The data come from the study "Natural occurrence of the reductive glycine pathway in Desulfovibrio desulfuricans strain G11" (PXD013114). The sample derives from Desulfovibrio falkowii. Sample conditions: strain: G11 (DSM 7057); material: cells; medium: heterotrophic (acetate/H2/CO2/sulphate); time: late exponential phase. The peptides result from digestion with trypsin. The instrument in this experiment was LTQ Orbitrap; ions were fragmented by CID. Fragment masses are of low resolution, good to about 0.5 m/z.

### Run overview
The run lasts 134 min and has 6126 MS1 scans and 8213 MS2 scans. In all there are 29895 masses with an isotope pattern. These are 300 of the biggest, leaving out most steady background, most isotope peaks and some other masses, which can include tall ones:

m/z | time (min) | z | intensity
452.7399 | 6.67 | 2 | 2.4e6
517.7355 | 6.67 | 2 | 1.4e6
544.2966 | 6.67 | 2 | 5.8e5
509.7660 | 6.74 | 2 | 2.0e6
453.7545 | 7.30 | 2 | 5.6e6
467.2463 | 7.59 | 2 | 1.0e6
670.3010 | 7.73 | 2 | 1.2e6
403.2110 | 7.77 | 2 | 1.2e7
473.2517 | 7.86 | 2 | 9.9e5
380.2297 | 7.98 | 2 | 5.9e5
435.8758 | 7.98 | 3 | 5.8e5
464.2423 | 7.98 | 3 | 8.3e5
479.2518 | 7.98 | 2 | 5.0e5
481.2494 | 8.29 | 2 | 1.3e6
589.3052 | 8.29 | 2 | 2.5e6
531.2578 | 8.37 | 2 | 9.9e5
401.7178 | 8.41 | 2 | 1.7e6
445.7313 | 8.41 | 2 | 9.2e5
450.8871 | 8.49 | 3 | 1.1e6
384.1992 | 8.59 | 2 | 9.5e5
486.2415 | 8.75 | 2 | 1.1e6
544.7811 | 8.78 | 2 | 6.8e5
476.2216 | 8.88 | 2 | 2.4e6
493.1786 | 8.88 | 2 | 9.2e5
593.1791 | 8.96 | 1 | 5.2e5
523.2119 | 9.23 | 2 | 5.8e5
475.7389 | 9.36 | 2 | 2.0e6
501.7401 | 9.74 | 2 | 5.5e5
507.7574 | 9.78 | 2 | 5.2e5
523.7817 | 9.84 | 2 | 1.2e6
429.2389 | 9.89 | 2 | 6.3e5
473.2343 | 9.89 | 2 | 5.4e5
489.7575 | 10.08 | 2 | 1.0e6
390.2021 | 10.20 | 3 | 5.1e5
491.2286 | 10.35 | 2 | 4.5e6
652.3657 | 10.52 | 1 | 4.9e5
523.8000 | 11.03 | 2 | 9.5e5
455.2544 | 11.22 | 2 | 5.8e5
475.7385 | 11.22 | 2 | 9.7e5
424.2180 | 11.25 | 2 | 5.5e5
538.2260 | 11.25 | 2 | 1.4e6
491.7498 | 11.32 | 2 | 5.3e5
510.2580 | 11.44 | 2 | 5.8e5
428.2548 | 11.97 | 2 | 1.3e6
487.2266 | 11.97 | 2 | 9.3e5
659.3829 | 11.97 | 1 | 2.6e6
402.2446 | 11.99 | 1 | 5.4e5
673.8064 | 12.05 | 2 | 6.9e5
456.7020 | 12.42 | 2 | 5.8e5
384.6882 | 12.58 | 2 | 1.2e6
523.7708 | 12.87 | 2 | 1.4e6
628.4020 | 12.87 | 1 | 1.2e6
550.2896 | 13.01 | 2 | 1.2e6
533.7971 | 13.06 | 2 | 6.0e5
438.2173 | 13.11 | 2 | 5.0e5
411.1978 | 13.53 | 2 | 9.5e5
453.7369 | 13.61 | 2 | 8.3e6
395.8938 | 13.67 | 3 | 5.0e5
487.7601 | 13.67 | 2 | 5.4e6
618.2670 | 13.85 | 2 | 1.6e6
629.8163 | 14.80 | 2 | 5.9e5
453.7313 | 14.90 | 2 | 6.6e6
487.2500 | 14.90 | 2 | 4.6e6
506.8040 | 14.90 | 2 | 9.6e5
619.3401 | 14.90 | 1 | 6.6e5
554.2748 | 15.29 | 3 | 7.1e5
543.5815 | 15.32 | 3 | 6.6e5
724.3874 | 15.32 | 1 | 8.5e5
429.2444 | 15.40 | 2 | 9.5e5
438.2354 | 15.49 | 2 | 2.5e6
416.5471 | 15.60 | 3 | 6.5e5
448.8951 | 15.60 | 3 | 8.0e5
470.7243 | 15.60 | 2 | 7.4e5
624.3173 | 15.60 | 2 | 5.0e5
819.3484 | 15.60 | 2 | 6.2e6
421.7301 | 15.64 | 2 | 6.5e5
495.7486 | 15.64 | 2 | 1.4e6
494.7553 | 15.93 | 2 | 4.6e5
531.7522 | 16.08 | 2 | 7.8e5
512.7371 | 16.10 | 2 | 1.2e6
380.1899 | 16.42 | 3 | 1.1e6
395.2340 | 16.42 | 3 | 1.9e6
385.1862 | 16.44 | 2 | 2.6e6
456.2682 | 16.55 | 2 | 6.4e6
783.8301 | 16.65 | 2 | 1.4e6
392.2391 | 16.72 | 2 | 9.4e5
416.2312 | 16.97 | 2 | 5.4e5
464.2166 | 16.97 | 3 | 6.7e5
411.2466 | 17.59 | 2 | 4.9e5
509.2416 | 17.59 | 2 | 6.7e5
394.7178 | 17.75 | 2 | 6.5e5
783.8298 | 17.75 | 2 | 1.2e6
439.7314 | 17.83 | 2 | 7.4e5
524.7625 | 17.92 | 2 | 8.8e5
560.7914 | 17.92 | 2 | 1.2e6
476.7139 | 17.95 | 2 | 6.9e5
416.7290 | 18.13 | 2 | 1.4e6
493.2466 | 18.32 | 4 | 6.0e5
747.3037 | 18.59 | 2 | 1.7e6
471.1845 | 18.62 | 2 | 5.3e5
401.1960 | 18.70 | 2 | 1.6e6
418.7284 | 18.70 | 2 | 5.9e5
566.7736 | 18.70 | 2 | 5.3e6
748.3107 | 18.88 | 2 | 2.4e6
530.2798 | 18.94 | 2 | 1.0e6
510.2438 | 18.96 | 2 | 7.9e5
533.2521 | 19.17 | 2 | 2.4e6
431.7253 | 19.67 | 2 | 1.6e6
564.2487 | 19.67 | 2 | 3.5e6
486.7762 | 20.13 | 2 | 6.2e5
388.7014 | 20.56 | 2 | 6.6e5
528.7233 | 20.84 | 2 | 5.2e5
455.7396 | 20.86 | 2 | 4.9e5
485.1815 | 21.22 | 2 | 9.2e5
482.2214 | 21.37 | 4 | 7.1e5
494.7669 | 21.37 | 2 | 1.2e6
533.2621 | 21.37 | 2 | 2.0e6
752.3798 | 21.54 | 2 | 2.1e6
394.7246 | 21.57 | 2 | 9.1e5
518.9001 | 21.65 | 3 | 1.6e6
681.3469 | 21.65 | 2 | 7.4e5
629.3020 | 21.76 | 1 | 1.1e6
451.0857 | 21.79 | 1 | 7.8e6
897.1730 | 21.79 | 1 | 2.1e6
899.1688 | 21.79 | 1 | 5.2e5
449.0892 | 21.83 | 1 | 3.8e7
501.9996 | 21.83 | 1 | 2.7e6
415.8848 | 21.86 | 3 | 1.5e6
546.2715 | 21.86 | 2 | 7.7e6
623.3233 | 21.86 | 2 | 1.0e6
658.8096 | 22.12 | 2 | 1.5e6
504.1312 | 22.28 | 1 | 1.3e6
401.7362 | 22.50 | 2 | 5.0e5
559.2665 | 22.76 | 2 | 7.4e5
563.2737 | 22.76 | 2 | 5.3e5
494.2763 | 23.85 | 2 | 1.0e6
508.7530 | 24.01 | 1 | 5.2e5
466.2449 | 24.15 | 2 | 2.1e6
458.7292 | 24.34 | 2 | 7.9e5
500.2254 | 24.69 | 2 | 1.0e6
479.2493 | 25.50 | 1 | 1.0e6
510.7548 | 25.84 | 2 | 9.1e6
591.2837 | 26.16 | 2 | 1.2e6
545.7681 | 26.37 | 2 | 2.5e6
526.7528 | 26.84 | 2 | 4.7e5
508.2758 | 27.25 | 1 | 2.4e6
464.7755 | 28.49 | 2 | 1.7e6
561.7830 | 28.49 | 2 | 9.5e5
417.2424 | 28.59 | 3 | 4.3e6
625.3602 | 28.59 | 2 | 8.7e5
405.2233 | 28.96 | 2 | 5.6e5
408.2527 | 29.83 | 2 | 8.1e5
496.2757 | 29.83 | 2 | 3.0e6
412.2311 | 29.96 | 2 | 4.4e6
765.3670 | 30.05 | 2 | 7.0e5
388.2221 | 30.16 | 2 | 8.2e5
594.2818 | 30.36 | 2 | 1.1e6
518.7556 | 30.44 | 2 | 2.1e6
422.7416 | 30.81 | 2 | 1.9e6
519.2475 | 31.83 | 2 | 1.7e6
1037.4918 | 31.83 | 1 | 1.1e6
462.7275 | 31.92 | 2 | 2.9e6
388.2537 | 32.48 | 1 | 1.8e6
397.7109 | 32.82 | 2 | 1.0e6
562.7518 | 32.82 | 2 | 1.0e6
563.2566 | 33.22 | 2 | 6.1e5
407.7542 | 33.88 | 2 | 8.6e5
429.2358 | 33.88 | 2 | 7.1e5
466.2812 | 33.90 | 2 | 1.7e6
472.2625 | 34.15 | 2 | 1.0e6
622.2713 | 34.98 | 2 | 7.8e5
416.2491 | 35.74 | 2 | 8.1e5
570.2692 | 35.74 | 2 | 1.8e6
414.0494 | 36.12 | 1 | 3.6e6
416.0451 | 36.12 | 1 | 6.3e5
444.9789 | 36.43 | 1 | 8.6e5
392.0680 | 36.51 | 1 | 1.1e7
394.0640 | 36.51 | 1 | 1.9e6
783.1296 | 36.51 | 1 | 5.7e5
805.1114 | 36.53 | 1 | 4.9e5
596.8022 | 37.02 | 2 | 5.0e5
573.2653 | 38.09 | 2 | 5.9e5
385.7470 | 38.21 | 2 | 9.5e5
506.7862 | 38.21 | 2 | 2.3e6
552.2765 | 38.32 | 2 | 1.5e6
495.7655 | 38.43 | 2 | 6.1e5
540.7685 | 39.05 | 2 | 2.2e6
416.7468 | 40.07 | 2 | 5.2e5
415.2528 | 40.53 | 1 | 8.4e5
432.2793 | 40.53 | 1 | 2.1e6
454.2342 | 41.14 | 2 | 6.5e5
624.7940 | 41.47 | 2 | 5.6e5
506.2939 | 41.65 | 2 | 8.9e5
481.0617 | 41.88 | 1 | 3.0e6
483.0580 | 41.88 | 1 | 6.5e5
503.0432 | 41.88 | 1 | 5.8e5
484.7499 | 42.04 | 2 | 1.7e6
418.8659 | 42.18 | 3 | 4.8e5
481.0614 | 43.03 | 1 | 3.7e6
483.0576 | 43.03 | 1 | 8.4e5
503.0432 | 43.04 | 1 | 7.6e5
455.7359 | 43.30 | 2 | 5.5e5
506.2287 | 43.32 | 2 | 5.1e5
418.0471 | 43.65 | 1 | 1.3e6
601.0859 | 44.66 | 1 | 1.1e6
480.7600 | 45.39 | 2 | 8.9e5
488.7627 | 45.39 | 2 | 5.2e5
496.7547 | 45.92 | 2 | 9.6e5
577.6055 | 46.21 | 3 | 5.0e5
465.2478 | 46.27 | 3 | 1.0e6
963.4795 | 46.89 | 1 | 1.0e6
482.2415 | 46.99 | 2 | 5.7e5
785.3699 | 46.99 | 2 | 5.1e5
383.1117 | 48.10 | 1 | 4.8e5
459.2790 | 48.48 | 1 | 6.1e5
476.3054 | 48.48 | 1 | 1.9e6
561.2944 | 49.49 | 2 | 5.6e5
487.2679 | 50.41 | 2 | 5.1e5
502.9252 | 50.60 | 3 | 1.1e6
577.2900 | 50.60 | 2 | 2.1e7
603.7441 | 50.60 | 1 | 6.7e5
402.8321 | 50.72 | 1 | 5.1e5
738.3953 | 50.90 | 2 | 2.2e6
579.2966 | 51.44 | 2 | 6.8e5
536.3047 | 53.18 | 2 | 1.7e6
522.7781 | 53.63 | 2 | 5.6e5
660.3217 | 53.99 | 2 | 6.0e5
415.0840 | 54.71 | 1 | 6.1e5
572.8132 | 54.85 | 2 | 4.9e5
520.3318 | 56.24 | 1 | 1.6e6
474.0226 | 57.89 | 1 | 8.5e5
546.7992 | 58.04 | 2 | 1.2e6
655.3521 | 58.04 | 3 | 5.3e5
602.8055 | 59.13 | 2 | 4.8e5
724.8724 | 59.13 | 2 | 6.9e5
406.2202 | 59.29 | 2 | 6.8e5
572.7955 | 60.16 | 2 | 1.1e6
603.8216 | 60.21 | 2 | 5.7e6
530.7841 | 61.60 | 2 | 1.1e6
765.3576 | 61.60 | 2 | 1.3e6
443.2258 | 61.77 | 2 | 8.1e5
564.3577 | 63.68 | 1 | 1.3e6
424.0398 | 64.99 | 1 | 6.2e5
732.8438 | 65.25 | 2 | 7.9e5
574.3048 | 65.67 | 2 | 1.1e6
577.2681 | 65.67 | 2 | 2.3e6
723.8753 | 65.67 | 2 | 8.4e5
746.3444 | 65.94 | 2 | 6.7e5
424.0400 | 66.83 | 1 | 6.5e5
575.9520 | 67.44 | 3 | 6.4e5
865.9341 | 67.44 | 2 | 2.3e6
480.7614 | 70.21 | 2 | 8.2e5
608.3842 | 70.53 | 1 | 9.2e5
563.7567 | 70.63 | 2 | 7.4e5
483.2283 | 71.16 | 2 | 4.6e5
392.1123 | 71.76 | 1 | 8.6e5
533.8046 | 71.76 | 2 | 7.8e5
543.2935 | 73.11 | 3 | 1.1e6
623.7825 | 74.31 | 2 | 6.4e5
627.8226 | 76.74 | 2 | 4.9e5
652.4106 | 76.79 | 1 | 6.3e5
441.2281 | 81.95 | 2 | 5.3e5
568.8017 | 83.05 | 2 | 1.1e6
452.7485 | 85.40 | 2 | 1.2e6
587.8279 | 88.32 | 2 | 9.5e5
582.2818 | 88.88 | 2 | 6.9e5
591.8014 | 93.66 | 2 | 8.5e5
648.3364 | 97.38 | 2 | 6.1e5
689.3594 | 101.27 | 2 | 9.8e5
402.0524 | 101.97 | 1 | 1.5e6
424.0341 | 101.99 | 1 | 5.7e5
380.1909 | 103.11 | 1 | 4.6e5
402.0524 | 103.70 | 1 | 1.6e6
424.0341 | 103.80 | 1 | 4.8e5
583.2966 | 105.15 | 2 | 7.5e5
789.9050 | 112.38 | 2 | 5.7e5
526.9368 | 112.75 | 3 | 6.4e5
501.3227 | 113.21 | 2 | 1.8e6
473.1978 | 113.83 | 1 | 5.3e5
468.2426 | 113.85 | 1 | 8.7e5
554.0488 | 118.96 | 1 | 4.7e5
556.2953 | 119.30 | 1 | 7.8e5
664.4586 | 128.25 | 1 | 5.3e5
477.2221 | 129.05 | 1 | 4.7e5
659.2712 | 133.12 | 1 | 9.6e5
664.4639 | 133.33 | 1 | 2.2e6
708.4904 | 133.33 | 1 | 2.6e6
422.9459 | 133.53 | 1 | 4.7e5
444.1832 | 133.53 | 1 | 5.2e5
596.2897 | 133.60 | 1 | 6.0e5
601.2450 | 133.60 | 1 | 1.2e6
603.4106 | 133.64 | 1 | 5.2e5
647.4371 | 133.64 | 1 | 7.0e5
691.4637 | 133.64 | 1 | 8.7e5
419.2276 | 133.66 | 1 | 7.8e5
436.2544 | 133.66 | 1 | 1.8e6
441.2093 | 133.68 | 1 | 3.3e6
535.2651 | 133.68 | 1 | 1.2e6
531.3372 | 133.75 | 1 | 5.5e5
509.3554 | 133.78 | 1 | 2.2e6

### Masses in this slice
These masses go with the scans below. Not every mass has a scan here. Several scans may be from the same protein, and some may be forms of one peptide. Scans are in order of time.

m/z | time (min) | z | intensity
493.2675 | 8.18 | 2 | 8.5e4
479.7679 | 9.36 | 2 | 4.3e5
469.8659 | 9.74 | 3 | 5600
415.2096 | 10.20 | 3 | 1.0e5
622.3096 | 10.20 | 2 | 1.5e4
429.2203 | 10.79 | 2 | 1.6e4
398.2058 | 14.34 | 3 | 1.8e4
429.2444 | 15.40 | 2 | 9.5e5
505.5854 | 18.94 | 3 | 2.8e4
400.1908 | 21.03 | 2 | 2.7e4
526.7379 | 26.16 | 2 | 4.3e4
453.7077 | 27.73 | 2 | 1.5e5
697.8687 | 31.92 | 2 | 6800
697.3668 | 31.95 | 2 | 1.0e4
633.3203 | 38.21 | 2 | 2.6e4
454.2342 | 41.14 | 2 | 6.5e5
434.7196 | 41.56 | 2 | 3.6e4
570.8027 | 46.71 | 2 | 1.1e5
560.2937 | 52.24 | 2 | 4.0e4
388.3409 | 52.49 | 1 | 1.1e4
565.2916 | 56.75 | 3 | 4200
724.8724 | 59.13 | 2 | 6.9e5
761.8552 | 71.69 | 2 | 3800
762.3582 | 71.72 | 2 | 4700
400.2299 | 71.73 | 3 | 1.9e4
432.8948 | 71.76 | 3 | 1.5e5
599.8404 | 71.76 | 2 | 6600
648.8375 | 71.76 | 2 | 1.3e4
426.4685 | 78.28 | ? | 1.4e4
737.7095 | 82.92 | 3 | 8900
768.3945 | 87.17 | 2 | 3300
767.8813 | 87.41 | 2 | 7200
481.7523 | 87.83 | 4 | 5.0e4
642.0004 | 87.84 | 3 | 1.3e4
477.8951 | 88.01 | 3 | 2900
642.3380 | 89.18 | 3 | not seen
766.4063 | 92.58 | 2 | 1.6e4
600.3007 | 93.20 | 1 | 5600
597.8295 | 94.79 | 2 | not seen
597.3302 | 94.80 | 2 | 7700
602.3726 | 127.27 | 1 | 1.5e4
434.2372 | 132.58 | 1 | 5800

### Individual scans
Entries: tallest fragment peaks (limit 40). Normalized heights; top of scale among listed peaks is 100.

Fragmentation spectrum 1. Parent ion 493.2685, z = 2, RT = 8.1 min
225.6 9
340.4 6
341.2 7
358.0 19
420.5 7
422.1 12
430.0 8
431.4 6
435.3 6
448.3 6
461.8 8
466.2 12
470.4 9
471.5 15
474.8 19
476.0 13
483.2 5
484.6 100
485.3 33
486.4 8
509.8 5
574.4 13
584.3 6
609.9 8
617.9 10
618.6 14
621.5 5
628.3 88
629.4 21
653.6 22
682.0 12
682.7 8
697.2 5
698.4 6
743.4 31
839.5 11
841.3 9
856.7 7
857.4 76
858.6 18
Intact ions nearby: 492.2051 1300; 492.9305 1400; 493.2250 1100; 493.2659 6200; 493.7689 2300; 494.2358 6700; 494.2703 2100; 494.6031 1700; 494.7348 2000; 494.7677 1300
Candidates, best first:
1. KNDPELAAK: 99%
Peak identities: 341.2 [b3-NH3]; 358.0 [b3]; 484.6 [p-H2O²⁺]; 584.3 [b5]; 628.3 [y6]; 629.4 [y6 13C]; 697.2 [b6]; 743.4 [y7]; 857.4 [y8]; 858.6 [y8 13C]

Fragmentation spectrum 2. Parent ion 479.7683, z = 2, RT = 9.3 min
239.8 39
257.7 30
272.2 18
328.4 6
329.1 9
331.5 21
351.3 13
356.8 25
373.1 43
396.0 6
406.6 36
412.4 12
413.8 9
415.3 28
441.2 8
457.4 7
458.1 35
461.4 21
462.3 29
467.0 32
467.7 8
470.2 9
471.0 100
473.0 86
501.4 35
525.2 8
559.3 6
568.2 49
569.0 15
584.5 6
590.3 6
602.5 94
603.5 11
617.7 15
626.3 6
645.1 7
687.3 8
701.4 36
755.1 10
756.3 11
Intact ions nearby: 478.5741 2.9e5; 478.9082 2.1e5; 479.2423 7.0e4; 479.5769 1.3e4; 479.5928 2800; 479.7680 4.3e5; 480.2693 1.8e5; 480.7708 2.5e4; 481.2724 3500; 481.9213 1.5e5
Candidates, best first:
1. [+42.0106]-SQVTKTPR: 99%
Peak identities: 272.2 [y2]; 329.1 [a3]; 351.3 [y6²⁺]; 373.1 [y3]; 415.3 [y7²⁺]; 441.2 [b4-NH3]; 458.1 [b4]; 471.0 [p-H2O²⁺]; 501.4 [y4]; 568.2 [b5-H2O]; 602.5 [y5]; 603.5 [y5 13C]; 687.3 [b6]; 701.4 [y6]

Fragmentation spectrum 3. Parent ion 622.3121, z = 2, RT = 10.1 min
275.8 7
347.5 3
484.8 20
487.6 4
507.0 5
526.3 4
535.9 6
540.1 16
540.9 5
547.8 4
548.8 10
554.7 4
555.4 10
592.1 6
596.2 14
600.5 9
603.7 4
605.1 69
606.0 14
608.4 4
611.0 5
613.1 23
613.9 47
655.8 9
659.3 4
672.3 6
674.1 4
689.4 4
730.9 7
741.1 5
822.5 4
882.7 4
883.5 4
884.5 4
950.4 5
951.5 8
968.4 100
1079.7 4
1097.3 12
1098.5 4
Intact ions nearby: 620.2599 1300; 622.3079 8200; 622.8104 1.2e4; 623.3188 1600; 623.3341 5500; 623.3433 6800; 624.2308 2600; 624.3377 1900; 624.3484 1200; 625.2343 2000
Candidates, best first:
1. FQGGNNAGHTIK: 90%
Peak identities: 484.8 [y10²⁺]; 548.8 [y11²⁺]; 555.4 [y5]; 608.4 [y6-H2O]; 613.1 [p-H2O²⁺]; 672.3 [b7-NH3]; 883.5 [b9]; 950.4 [y10-H2O]; 951.5 [y10-NH3]; 968.4 [y10]; 1097.3 [b11]; 1098.5 [b11 13C]

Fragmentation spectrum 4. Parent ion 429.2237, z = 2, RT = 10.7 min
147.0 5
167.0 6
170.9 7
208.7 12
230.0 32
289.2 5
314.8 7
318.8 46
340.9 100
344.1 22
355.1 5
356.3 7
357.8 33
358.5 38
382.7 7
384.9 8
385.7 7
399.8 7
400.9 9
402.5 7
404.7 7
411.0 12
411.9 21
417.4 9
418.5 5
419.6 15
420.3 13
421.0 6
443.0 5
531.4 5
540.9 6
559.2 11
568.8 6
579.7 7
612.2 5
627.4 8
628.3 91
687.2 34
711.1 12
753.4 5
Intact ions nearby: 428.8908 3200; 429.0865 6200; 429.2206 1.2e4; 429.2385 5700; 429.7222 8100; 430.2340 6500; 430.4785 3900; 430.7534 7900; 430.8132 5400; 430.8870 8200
Candidates, best first:
1. NDPELAAK: 98%
Peak identities: 147.0 [y1]; 230.0 [b2]; 289.2 [y3]; 420.3 [p-H2O²⁺]; 531.4 [y5]; 612.2 [a6]; 628.3 [y6]; 711.1 [b7]

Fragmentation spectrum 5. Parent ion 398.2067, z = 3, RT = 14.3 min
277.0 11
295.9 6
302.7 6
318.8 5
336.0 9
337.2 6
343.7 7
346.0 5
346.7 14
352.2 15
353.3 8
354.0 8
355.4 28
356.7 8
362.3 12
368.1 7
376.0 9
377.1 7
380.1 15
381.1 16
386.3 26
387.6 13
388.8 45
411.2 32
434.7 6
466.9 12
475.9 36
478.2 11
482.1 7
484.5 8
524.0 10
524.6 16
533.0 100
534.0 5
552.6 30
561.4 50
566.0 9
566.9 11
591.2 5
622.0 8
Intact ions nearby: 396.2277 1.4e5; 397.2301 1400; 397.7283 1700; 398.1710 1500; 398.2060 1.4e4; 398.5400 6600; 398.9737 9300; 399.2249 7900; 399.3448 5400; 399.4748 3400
Candidates, best first:
1. AGNEEAHPVLR: 99%
Peak identities: 355.4 [b7²⁺]; 411.2 [y7²⁺]; 475.9 [y8²⁺]; 484.5 [y4]; 533.0 [y9²⁺]; 561.4 [y10²⁺]

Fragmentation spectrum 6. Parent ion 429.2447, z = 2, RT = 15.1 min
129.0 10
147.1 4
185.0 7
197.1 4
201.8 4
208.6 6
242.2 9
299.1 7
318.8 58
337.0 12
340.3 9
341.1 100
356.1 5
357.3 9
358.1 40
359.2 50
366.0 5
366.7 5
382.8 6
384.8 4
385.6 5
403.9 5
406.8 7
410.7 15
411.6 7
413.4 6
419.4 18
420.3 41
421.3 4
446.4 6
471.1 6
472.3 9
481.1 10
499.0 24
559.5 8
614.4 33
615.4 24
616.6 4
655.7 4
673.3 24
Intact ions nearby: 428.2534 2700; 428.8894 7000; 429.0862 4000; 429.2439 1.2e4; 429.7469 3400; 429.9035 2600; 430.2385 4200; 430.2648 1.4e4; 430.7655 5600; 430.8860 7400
Candidates, best first:
1. LANSISPR: 95%
Peak identities: 185.0 [b2]; 299.1 [b3]; 359.2 [y3]; 420.3 [p-H2O²⁺]; 472.3 [y4]; 481.1 [b5-H2O]; 499.0 [b5]; 673.3 [y6]

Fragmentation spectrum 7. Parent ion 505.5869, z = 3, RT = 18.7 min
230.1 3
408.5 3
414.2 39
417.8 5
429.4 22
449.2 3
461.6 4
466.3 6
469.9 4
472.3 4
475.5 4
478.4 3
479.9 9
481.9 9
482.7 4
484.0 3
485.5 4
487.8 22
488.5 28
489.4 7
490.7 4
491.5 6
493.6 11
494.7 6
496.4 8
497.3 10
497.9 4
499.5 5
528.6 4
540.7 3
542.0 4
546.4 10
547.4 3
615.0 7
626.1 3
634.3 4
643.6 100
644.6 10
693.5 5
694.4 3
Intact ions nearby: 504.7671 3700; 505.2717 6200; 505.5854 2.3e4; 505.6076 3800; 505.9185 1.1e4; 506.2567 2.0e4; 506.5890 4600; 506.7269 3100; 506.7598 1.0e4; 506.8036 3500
Candidates, best first:
1. TQGHEFGATTGRPR: 99%
Peak identities: 230.1 [b2]; 414.2 [b8²⁺]; 429.4 [y12³⁺]; 481.9 [y9²⁺]; 546.4 [y10²⁺]; 615.0 [y11²⁺]; 643.6 [y12²⁺]

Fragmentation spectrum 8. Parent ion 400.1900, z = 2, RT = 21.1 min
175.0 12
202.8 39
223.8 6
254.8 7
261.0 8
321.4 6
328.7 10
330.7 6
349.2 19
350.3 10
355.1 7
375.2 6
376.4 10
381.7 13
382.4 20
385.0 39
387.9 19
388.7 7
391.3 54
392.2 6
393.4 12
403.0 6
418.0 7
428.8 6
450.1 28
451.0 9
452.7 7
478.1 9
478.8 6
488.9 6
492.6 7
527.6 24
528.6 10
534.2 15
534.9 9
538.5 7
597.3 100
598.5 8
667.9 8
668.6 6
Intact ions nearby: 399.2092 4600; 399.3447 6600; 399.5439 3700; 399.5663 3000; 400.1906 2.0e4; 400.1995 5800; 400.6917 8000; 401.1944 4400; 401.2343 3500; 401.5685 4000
Candidates, best first:
1. MAFTSSR: 99%
Peak identities: 175.0 [y1 or a2]; 202.8 [b2]; 349.2 [y3]; 391.3 [p-H2O²⁺]; 450.1 [y4]; 597.3 [y5]; 598.5 [y5 13C]

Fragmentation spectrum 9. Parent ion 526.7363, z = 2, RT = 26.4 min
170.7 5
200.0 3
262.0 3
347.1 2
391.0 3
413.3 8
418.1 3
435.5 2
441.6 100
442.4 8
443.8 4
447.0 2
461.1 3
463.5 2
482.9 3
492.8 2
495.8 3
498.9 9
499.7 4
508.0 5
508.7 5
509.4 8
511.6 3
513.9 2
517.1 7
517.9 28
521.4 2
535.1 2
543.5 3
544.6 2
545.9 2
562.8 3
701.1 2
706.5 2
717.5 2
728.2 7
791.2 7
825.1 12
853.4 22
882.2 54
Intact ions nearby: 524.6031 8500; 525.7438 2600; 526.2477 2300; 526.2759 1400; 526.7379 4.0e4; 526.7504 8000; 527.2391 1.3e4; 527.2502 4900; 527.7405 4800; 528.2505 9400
Candidates, best first:
1. GIGPC[+71.0371]YEDK: 99%
Peak identities: 200.0 [a3]; 262.0 [y2]; 391.0 [y3]; 413.3 [y6²⁺]; 441.6 [y7²⁺]; 517.9 [p-H2O²⁺]; 728.2 [y5]; 791.2 [b7]; 825.1 [y6]; 882.2 [y7]

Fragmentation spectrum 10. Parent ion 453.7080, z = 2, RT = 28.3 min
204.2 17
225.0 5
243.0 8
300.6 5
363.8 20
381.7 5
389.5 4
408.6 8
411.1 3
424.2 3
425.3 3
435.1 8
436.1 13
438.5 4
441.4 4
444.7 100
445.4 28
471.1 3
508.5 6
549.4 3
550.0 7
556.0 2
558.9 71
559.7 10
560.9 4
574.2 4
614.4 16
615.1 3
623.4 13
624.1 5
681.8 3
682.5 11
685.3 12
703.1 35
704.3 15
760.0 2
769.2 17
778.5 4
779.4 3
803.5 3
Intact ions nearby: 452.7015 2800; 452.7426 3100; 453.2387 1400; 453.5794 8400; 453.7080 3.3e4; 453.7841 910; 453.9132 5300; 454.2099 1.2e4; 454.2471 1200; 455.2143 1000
Candidates, best first:
1. HSWYEGK: 99%
Peak identities: 204.2 [y2]; 225.0 [b2]; 411.1 [b3]; 444.7 [p-H2O²⁺]; 574.2 [b4]; 682.5 [y5]; 685.3 [b5-H2O]; 703.1 [b5]; 704.3 [b5 13C]; 769.2 [y6]

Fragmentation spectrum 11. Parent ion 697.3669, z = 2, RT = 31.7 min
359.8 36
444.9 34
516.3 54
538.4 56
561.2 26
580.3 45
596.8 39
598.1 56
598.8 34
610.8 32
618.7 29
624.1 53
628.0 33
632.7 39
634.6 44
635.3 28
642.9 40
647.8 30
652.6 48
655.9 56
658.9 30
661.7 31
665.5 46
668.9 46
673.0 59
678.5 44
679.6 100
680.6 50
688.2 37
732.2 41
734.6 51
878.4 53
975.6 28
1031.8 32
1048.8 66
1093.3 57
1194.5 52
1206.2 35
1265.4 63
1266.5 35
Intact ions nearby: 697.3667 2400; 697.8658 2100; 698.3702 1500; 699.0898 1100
Candidates, best first:
1. KATTEEFAAVQAK: 99%
Peak identities: 516.3 [y5]; 598.1 [y11²⁺]; 688.2 [p-H2O²⁺]; 734.6 [y7]; 878.4 [b8]; 975.6 [y9-NH3]; 1093.3 [y10]; 1194.5 [y11]; 1265.4 [y12]; 1266.5 [y12 13C]

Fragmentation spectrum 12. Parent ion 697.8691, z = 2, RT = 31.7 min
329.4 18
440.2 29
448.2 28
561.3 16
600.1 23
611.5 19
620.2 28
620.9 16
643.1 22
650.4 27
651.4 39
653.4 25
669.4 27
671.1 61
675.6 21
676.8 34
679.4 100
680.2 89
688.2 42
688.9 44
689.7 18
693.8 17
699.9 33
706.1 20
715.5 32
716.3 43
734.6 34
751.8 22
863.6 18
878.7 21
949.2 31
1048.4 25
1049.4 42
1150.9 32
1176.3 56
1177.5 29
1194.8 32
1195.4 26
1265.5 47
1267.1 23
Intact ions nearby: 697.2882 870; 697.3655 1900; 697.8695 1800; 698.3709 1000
Candidates, best first:
1. KATTEEFAAVQAK selected as M+1: 99%
Peak identities: 643.1 [b6-NH3]; 688.2 [p-H2O²⁺]; 734.6 [y7]; 949.2 [b9]; 1048.4 [b10]; 1176.3 [b11]; 1194.8 [y11]; 1265.5 [y12]

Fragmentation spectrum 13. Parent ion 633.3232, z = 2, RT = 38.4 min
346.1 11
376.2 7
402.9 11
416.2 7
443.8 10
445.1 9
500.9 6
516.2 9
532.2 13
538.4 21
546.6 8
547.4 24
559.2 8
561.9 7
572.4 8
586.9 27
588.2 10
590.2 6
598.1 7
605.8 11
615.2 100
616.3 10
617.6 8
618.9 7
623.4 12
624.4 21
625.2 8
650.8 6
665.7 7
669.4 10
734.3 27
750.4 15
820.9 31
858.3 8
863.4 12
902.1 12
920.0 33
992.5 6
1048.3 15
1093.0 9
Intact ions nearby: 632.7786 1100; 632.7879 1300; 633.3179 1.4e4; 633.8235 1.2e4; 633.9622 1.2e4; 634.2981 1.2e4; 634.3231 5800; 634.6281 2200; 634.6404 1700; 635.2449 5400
Compared with scan 11, the neutral mass is about 128.09 Da lighter. Shared peaks include that scan's y5 and y7. Shifted by that mass: scan 11's b8 to 750.4 (b7 here).
Candidates, best first:
1. ATTEEFAAVQAK: 99%
Peak identities: 346.1 [y3]; 402.9 [b4]; 445.1 [y4]; 516.2 [y5]; 532.2 [b5]; 538.4 [y10-H2O²⁺]; 547.4 [y10²⁺]; 624.4 [p-H2O²⁺]; 734.3 [y7]; 750.4 [b7]; 863.4 [y8]; 992.5 [y9]; 1048.3 [b10]

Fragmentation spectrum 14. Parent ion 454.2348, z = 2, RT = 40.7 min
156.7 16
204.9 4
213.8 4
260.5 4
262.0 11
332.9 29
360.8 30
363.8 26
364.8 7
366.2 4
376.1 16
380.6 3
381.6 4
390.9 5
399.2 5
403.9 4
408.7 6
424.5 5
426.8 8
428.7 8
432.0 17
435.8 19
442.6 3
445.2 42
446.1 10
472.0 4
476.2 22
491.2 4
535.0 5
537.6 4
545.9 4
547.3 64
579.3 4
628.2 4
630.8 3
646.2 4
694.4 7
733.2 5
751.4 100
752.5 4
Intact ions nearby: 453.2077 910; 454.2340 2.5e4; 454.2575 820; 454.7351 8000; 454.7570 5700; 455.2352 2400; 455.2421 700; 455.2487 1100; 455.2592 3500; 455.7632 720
Candidates, best first:
1. GVGFADVSR: 99%
Peak identities: 262.0 [y2]; 376.1 [y7²⁺]; 432.0 [b5]; 445.2 [p-H2O²⁺]; 476.2 [y4]; 547.3 [y5]; 628.2 [b7-H2O]; 646.2 [b7]; 751.4 [y7]; 752.5 [y7 13C]

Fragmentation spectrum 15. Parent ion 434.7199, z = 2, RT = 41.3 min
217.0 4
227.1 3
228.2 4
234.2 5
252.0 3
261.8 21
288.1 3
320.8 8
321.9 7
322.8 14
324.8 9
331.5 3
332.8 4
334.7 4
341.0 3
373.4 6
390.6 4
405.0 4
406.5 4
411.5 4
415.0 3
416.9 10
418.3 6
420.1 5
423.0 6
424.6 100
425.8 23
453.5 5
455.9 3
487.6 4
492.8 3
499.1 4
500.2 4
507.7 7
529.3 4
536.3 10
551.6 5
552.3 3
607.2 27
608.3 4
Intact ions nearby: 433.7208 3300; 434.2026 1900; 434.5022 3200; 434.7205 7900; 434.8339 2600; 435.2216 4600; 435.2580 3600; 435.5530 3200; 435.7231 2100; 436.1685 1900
Candidates, best first: no peptide assigned

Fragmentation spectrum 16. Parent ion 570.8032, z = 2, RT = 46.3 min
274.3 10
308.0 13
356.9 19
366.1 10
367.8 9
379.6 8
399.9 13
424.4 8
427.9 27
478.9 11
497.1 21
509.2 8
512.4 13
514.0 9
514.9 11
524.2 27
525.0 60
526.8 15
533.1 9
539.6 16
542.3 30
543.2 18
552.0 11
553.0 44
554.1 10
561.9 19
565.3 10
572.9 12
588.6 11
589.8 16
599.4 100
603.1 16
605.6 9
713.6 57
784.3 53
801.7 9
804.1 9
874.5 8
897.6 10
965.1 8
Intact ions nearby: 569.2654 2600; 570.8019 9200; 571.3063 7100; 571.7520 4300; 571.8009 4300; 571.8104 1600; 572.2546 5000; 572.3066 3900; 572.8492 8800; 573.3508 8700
Candidates, best first:
1. AGDLANPDLVR: 99%
Peak identities: 274.3 [y2]; 356.9 [b4]; 524.2 [b6-H2O]; 542.3 [b6]; 561.9 [p-H2O²⁺]; 599.4 [y5]; 713.6 [y6]; 784.3 [y7]; 897.6 [y8]

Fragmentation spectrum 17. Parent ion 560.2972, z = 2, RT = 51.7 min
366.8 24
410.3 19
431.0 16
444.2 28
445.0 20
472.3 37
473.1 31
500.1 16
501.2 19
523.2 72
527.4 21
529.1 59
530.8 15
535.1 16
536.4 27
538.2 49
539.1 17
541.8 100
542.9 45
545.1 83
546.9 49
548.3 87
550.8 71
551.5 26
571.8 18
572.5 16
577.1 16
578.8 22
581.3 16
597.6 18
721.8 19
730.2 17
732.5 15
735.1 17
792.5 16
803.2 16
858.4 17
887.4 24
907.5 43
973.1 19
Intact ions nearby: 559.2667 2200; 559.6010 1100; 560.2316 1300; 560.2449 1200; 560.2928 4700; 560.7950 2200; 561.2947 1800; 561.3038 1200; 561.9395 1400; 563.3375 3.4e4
Candidates, best first:
1. IVDMLSAQSR: 99%
Peak identities: 444.2 [y4-NH3]; 548.3 [y5]; 550.8 [p-H2O²⁺]; 572.5 [b5]; 730.2 [b7]; 792.5 [y7]; 858.4 [b8]; 907.5 [y8]

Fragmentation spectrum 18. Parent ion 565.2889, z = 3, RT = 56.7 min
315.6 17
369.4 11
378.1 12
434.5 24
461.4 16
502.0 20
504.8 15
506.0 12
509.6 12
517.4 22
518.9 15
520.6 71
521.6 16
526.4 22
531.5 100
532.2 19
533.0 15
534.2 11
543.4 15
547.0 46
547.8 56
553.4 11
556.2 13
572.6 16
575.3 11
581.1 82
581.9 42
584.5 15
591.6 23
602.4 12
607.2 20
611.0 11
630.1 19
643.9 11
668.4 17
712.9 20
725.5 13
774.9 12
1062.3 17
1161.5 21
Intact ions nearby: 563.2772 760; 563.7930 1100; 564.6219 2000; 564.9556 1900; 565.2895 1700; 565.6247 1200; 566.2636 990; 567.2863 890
Candidates, best first:
1. DKQIVEDYAVPTSAR selected as M+2: 60%
Peak identities: 315.6 [y6²⁺]; 526.4 [y14³⁺]; 532.2 [b9²⁺]; 556.2 [a5]; 581.1 [b10²⁺]; 630.1 [y6 or b11²⁺]; 1062.3 [b9]; 1161.5 [b10]

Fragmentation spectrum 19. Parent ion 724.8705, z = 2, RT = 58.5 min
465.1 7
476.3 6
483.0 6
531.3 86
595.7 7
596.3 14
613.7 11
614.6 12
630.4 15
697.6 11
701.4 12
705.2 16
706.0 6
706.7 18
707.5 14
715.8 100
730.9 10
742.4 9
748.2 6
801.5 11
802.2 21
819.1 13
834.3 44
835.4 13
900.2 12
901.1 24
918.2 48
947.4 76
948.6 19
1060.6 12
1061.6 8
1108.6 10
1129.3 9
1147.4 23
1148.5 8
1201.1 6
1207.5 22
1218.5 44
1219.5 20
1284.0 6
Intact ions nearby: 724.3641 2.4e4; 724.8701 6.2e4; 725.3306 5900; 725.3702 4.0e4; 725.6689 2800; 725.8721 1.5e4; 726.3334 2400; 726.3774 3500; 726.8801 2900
Candidates, best first:
1. QIVEDYAVPTSAR: 90%
Peak identities: 531.3 [y5]; 630.4 [y6]; 701.4 [y7]; 715.8 [p-H2O²⁺]; 748.2 [b6]; 1108.6 [y10]; 1207.5 [y11]

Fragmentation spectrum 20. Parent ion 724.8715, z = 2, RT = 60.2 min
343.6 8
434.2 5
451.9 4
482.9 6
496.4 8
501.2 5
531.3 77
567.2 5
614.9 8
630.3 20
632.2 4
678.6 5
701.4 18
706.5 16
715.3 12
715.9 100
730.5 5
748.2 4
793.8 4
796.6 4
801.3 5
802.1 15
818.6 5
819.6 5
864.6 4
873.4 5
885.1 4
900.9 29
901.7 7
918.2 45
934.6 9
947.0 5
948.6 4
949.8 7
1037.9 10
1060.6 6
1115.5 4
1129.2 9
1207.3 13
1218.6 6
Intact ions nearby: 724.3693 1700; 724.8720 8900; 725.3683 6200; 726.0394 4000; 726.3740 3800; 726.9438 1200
Same precursor as scan 19, but 2 min later. Shared peaks include that scan's b6, y5, y6, y7 and y11.
Candidates, best first:
1. QIVEDYAVPTSAR: 99%
Peak identities: 434.2 [y4]; 531.3 [y5]; 567.2 [b5-H2O]; 630.3 [y6]; 701.4 [y7]; 715.9 [p-H2O²⁺]; 748.2 [b6]; 801.3 [b7-H2O]; 864.6 [y8]; 918.2 [b8]; 1207.3 [y11]

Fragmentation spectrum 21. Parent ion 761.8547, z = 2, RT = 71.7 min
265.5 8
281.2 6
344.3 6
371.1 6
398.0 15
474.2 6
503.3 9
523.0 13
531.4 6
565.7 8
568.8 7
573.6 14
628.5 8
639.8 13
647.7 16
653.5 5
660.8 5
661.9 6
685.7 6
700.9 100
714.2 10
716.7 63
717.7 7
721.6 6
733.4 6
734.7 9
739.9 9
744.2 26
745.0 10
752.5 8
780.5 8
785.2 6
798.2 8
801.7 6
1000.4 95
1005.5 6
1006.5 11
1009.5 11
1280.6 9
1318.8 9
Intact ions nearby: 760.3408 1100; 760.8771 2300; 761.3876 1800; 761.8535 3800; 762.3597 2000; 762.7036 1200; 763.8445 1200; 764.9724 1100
Candidates, best first:
1. LDYMPQEEGALEK: 90%
Peak identities: 371.1 [y3-H2O]; 523.0 [b4]; 647.7 [y11²⁺]; 1000.4 [y9]; 1006.5 [b8]

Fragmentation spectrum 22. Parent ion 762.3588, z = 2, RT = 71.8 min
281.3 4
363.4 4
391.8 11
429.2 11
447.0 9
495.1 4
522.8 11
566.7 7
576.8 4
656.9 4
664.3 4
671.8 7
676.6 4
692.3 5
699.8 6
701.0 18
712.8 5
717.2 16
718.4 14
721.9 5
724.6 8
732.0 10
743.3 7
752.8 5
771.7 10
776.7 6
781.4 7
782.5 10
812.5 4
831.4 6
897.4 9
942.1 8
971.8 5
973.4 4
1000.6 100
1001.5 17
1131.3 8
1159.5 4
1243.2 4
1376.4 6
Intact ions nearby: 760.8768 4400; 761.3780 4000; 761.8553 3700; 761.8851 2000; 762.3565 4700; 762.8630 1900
Candidates, best first: no peptide assigned

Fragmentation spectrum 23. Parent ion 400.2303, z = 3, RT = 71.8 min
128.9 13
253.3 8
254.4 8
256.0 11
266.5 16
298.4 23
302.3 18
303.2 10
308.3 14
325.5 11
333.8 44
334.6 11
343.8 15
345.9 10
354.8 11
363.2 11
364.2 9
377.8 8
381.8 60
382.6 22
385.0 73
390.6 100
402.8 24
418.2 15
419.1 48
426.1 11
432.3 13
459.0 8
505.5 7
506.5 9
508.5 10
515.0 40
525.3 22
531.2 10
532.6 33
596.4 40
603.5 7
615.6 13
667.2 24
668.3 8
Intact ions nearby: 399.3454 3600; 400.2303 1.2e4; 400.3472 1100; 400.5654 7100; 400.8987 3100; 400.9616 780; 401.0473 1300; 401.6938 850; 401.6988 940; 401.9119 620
Candidates, best first:
1. KLPSVAALEDR: 98%
Peak identities: 302.3 [y5²⁺]; 381.8 [b8-H2O²⁺]; 390.6 [b8²⁺]; 419.1 [y3]; 426.1 [b4]; 525.3 [b5]; 596.4 [b6]; 603.5 [y5]; 667.2 [b7]; 668.3 [b7 13C]

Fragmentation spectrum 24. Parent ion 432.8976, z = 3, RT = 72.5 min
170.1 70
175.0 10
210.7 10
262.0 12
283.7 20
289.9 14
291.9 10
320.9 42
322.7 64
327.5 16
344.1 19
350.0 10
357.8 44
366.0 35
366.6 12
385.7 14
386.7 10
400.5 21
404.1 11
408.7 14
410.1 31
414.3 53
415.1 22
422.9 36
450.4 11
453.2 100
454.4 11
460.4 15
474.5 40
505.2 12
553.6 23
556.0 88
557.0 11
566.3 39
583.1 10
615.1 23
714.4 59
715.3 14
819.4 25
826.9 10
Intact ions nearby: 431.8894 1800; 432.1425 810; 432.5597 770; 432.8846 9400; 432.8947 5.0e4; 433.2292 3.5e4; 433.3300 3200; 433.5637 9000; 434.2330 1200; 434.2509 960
Candidates, best first:
1. WYKPGVIYDR: 99%
Peak identities: 175.0 [y1]; 283.7 [y4²⁺]; 289.9 [y2]; 350.0 [b2]; 366.0 [b6²⁺]; 410.1 [y7²⁺]; 422.9 [b7²⁺]; 450.4 [a3]; 453.2 [y3]; 454.4 [y3 13C]; 474.5 [y8²⁺]; 556.0 [y9²⁺]; 566.3 [y4]; 819.4 [y7]

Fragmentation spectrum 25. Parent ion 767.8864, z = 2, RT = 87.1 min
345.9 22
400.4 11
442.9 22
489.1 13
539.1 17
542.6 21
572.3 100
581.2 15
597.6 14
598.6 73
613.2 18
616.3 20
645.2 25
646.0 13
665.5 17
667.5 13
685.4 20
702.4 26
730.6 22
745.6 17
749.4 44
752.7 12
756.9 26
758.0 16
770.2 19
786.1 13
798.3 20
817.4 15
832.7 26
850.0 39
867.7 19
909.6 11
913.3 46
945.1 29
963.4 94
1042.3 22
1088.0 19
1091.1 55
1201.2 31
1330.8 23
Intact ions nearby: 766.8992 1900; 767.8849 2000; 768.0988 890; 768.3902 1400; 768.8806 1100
Candidates, best first:
1. SLYEEDLLPEAQK: 99%
Peak identities: 345.9 [y3 or b3-H2O]; 572.3 [y5]; 685.4 [y6]; 798.3 [y7]; 850.0 [b7]; 913.3 [y8]; 963.4 [b8]; 1042.3 [y9 or b9-H2O]

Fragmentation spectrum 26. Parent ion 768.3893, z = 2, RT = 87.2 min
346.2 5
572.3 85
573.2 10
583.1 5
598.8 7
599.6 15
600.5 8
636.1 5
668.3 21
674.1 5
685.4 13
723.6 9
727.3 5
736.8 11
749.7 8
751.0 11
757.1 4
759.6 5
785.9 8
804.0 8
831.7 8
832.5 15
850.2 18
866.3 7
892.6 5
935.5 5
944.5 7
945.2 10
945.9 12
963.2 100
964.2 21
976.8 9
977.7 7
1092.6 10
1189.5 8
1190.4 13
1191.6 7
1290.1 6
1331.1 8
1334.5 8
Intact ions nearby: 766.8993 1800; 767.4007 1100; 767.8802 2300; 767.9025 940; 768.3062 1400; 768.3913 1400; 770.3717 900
Candidates, best first:
1. SLYEEDLLPEAQK selected as M+1: 80%
Peak identities: 572.3 [y5]; 573.2 [y5 13C]; 668.3 [y6-NH3 or y11²⁺]; 685.4 [y6]; 850.2 [b7]; 945.2 [b8-H2O]; 963.2 [b8]; 964.2 [b8 13C]; 1189.5 [b10]; 1334.5 [y11]

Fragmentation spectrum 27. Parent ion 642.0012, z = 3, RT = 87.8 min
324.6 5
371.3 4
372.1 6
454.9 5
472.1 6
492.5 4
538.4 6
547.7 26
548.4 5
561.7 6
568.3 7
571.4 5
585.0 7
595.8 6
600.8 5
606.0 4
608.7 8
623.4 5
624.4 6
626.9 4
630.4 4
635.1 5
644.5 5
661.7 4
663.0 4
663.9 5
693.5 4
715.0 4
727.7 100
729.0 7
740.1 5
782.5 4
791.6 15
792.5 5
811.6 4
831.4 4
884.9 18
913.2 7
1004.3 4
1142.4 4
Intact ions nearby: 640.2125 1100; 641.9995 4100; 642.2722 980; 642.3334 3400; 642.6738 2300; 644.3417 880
Candidates, best first:
1. VGSVQPFDPSKIEEHVR: 99%
Peak identities: 547.7 [y9²⁺]; 568.3 [b6]; 727.7 [y12²⁺]; 791.6 [y13²⁺]; 884.9 [y15²⁺]; 913.2 [y16²⁺]

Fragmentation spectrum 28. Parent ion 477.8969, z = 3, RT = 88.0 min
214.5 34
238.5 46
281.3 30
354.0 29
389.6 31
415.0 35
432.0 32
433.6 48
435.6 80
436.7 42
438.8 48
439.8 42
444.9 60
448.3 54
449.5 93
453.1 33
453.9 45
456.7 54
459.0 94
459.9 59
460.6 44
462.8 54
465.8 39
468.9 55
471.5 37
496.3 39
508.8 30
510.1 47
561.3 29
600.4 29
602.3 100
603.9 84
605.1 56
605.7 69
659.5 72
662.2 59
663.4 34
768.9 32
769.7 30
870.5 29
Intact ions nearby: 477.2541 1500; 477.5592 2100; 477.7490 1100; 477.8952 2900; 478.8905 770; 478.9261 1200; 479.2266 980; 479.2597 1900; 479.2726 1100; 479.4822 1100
Candidates, best first:
1. GGLSHWMTIEDGK selected as M+1: 60%
Peak identities: 435.6 [b8²⁺]; 448.3 [y4]; 561.3 [y5]; 602.3 [y10²⁺]; 662.2 [y6]; 870.5 [b8]

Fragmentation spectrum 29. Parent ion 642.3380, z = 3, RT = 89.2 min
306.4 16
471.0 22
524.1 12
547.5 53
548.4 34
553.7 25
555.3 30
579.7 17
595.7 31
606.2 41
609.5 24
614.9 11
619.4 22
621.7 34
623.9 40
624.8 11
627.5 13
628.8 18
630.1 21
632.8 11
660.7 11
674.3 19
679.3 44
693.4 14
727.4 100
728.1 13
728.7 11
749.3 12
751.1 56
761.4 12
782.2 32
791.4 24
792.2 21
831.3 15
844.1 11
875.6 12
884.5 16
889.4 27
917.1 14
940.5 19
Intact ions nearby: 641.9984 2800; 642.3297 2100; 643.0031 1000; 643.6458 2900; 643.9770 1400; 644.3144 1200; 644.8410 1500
Candidates, best first:
1. VGSVQPFDPSKIEEHVR selected as M+1: 99%
Peak identities: 619.4 [b12-H2O²⁺]; 628.8 [b12²⁺]; 679.3 [y11²⁺]; 727.4 [y12²⁺]; 782.2 [y6]; 791.4 [y13²⁺]; 875.6 [b16²⁺ or y15-H2O²⁺]; 884.5 [y15²⁺]

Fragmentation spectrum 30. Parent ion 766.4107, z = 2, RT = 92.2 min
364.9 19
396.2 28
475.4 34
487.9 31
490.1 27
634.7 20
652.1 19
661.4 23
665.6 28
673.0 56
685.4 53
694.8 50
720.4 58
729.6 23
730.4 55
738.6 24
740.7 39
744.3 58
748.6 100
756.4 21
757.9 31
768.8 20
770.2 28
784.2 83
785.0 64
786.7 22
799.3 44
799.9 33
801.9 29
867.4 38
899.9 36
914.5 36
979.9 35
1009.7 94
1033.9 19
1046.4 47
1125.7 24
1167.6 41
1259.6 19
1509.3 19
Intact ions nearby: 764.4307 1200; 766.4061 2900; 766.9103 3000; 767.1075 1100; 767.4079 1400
Candidates, best first:
1. SNYTGPIVVDPLTR: 90%
Peak identities: 364.9 [b3]; 799.3 [y7]; 1009.7 [y9]; 1046.4 [b10]; 1167.6 [y11]

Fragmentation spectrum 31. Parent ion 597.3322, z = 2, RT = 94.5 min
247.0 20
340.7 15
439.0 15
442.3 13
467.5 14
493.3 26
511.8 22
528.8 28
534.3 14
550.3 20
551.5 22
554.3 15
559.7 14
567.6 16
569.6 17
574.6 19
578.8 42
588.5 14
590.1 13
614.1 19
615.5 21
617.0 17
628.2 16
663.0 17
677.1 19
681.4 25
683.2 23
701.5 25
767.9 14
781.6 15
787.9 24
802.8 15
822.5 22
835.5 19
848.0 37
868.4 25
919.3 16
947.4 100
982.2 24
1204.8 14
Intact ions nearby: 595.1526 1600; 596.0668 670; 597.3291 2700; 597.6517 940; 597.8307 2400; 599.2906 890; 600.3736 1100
Candidates, best first:
1. FVVFTQIDPK: 90%
Peak identities: 247.0 [b2]; 493.3 [b4]; 588.5 [p-H2O²⁺]; 701.5 [y6]; 835.5 [b7]; 848.0 [y7]; 947.4 [y8]

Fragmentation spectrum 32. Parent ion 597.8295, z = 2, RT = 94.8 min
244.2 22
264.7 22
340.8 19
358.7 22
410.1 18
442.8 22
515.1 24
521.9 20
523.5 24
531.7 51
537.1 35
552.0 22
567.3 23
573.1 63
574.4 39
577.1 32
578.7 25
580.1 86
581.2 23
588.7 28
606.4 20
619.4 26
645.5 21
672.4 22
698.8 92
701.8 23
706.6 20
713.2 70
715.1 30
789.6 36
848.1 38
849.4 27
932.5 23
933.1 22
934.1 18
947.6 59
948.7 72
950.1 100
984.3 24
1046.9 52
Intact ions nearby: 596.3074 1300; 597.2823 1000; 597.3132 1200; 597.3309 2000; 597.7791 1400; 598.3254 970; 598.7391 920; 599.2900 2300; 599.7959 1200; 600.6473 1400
Candidates, best first:
1. FVVFTQIDPK selected as M+1: 98%
Peak identities: 244.2 [y2]; 588.7 [p-H2O²⁺]; 848.1 [y7]; 932.5 [b8-H2O]; 947.6 [y8]; 1046.9 [y9]

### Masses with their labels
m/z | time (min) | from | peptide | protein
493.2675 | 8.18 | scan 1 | KNDPELAAK | pgk
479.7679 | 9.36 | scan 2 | [+42.0106]-SQVTKTPR | Nickel-dependent hydrogenase large subunit (A0ABQ0E852)
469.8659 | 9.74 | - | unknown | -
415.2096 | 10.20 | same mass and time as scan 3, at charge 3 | FQGGNNAGHTIK | purA
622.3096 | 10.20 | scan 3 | FQGGNNAGHTIK | purA
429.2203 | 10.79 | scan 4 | NDPELAAK | pgk
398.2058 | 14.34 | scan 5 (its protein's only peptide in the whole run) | AGNEEAHPVLR | Serine/threonine protein phosphatase (A0ABQ0E9E0) (rests on one peptide)
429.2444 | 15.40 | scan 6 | LANSISPR | Nickel-dependent hydrogenase large subunit (A0ABQ0E852)
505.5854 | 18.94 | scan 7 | TQGHEFGATTGRPR | purA
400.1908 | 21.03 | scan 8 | MAFTSSR | tolB
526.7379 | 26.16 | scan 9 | GIGPC[+71.0371]YEDK | purA
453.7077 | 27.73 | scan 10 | HSWYEGK | Nickel-dependent hydrogenase large subunit (A0ABQ0E852)
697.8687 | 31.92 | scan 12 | KATTEEFAAVQAK selected as M+1 | Nickel-dependent hydrogenase large subunit (A0ABQ0E852)
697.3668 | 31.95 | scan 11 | KATTEEFAAVQAK | Nickel-dependent hydrogenase large subunit (A0ABQ0E852)
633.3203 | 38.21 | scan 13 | ATTEEFAAVQAK | Nickel-dependent hydrogenase large subunit (A0ABQ0E852)
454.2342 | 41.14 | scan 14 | GVGFADVSR | Nickel-dependent hydrogenase large subunit (A0ABQ0E852)
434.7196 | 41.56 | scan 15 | unknown | -
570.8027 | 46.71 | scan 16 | AGDLANPDLVR | purA
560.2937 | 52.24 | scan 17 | IVDMLSAQSR | purA
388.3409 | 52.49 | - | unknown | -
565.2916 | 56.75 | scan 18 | DKQIVEDYAVPTSAR selected as M+2 (uncertain) | Nickel-dependent hydrogenase large subunit (A0ABQ0E852), if the peptide is right
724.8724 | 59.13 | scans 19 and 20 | QIVEDYAVPTSAR | Nickel-dependent hydrogenase large subunit (A0ABQ0E852)
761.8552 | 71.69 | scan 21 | LDYMPQEEGALEK | purA
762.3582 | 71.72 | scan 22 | unknown | -
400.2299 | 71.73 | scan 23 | KLPSVAALEDR | pgk
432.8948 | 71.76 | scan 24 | WYKPGVIYDR | Nickel-dependent hydrogenase large subunit (A0ABQ0E852)
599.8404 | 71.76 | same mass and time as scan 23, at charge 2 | KLPSVAALEDR | pgk
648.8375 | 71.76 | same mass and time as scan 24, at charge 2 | WYKPGVIYDR | Nickel-dependent hydrogenase large subunit (A0ABQ0E852)
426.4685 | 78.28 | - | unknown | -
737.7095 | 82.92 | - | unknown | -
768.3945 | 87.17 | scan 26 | SLYEEDLLPEAQK selected as M+1 (uncertain) | pgk, if the peptide is right
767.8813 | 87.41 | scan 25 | SLYEEDLLPEAQK | pgk
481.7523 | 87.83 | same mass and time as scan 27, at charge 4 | VGSVQPFDPSKIEEHVR | Nickel-dependent hydrogenase large subunit (A0ABQ0E852)
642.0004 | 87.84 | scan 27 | VGSVQPFDPSKIEEHVR | Nickel-dependent hydrogenase large subunit (A0ABQ0E852)
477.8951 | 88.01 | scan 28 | GGLSHWMTIEDGK selected as M+1 (uncertain) | Nickel-dependent hydrogenase large subunit (A0ABQ0E852), if the peptide is right
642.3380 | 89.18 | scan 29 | VGSVQPFDPSKIEEHVR selected as M+1 | Nickel-dependent hydrogenase large subunit (A0ABQ0E852)
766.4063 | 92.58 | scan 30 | SNYTGPIVVDPLTR | Nickel-dependent hydrogenase large subunit (A0ABQ0E852)
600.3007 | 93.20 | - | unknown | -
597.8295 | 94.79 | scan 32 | FVVFTQIDPK selected as M+1 | tolB
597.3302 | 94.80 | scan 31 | FVVFTQIDPK | tolB
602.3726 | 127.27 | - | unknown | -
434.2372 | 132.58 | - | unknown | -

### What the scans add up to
- Scans 1, 4, 23 and 25: 4 peptides of Phosphoglycerate kinase (pgk, A0ABQ0EAF9). These scans cover residues 119-127, 231-243 and 378-388 of its 393 residues. Scan 26 may belong here too.
- Scans 2, 6, 10, 11, 12, 13, 14, 19, 20, 24, 27, 29 and 30: 10 peptides of Nickel-dependent hydrogenase large subunit (Defa_13760, A0ABQ0E852). These scans cover residues 2-23, 144-164, 306-315, 317-340 and 449-470 of its 558 residues. Scans 18 and 28 may belong here too.
- Scans 3, 7, 9, 16, 17 and 21: 6 peptides of Adenylosuccinate synthetase (purA, A0ABQ0EC90). These scans cover residues 19-28, 33-44, 133-141, 149-159, 293-306 and 355-367 of its 425 residues.
- Scans 8, 31 and 32: 2 peptides of Tol-Pal system beta propeller repeat protein TolB (tolB, A0ABQ0E950). These scans cover residues 218-227 and 306-312 of its 439 residues.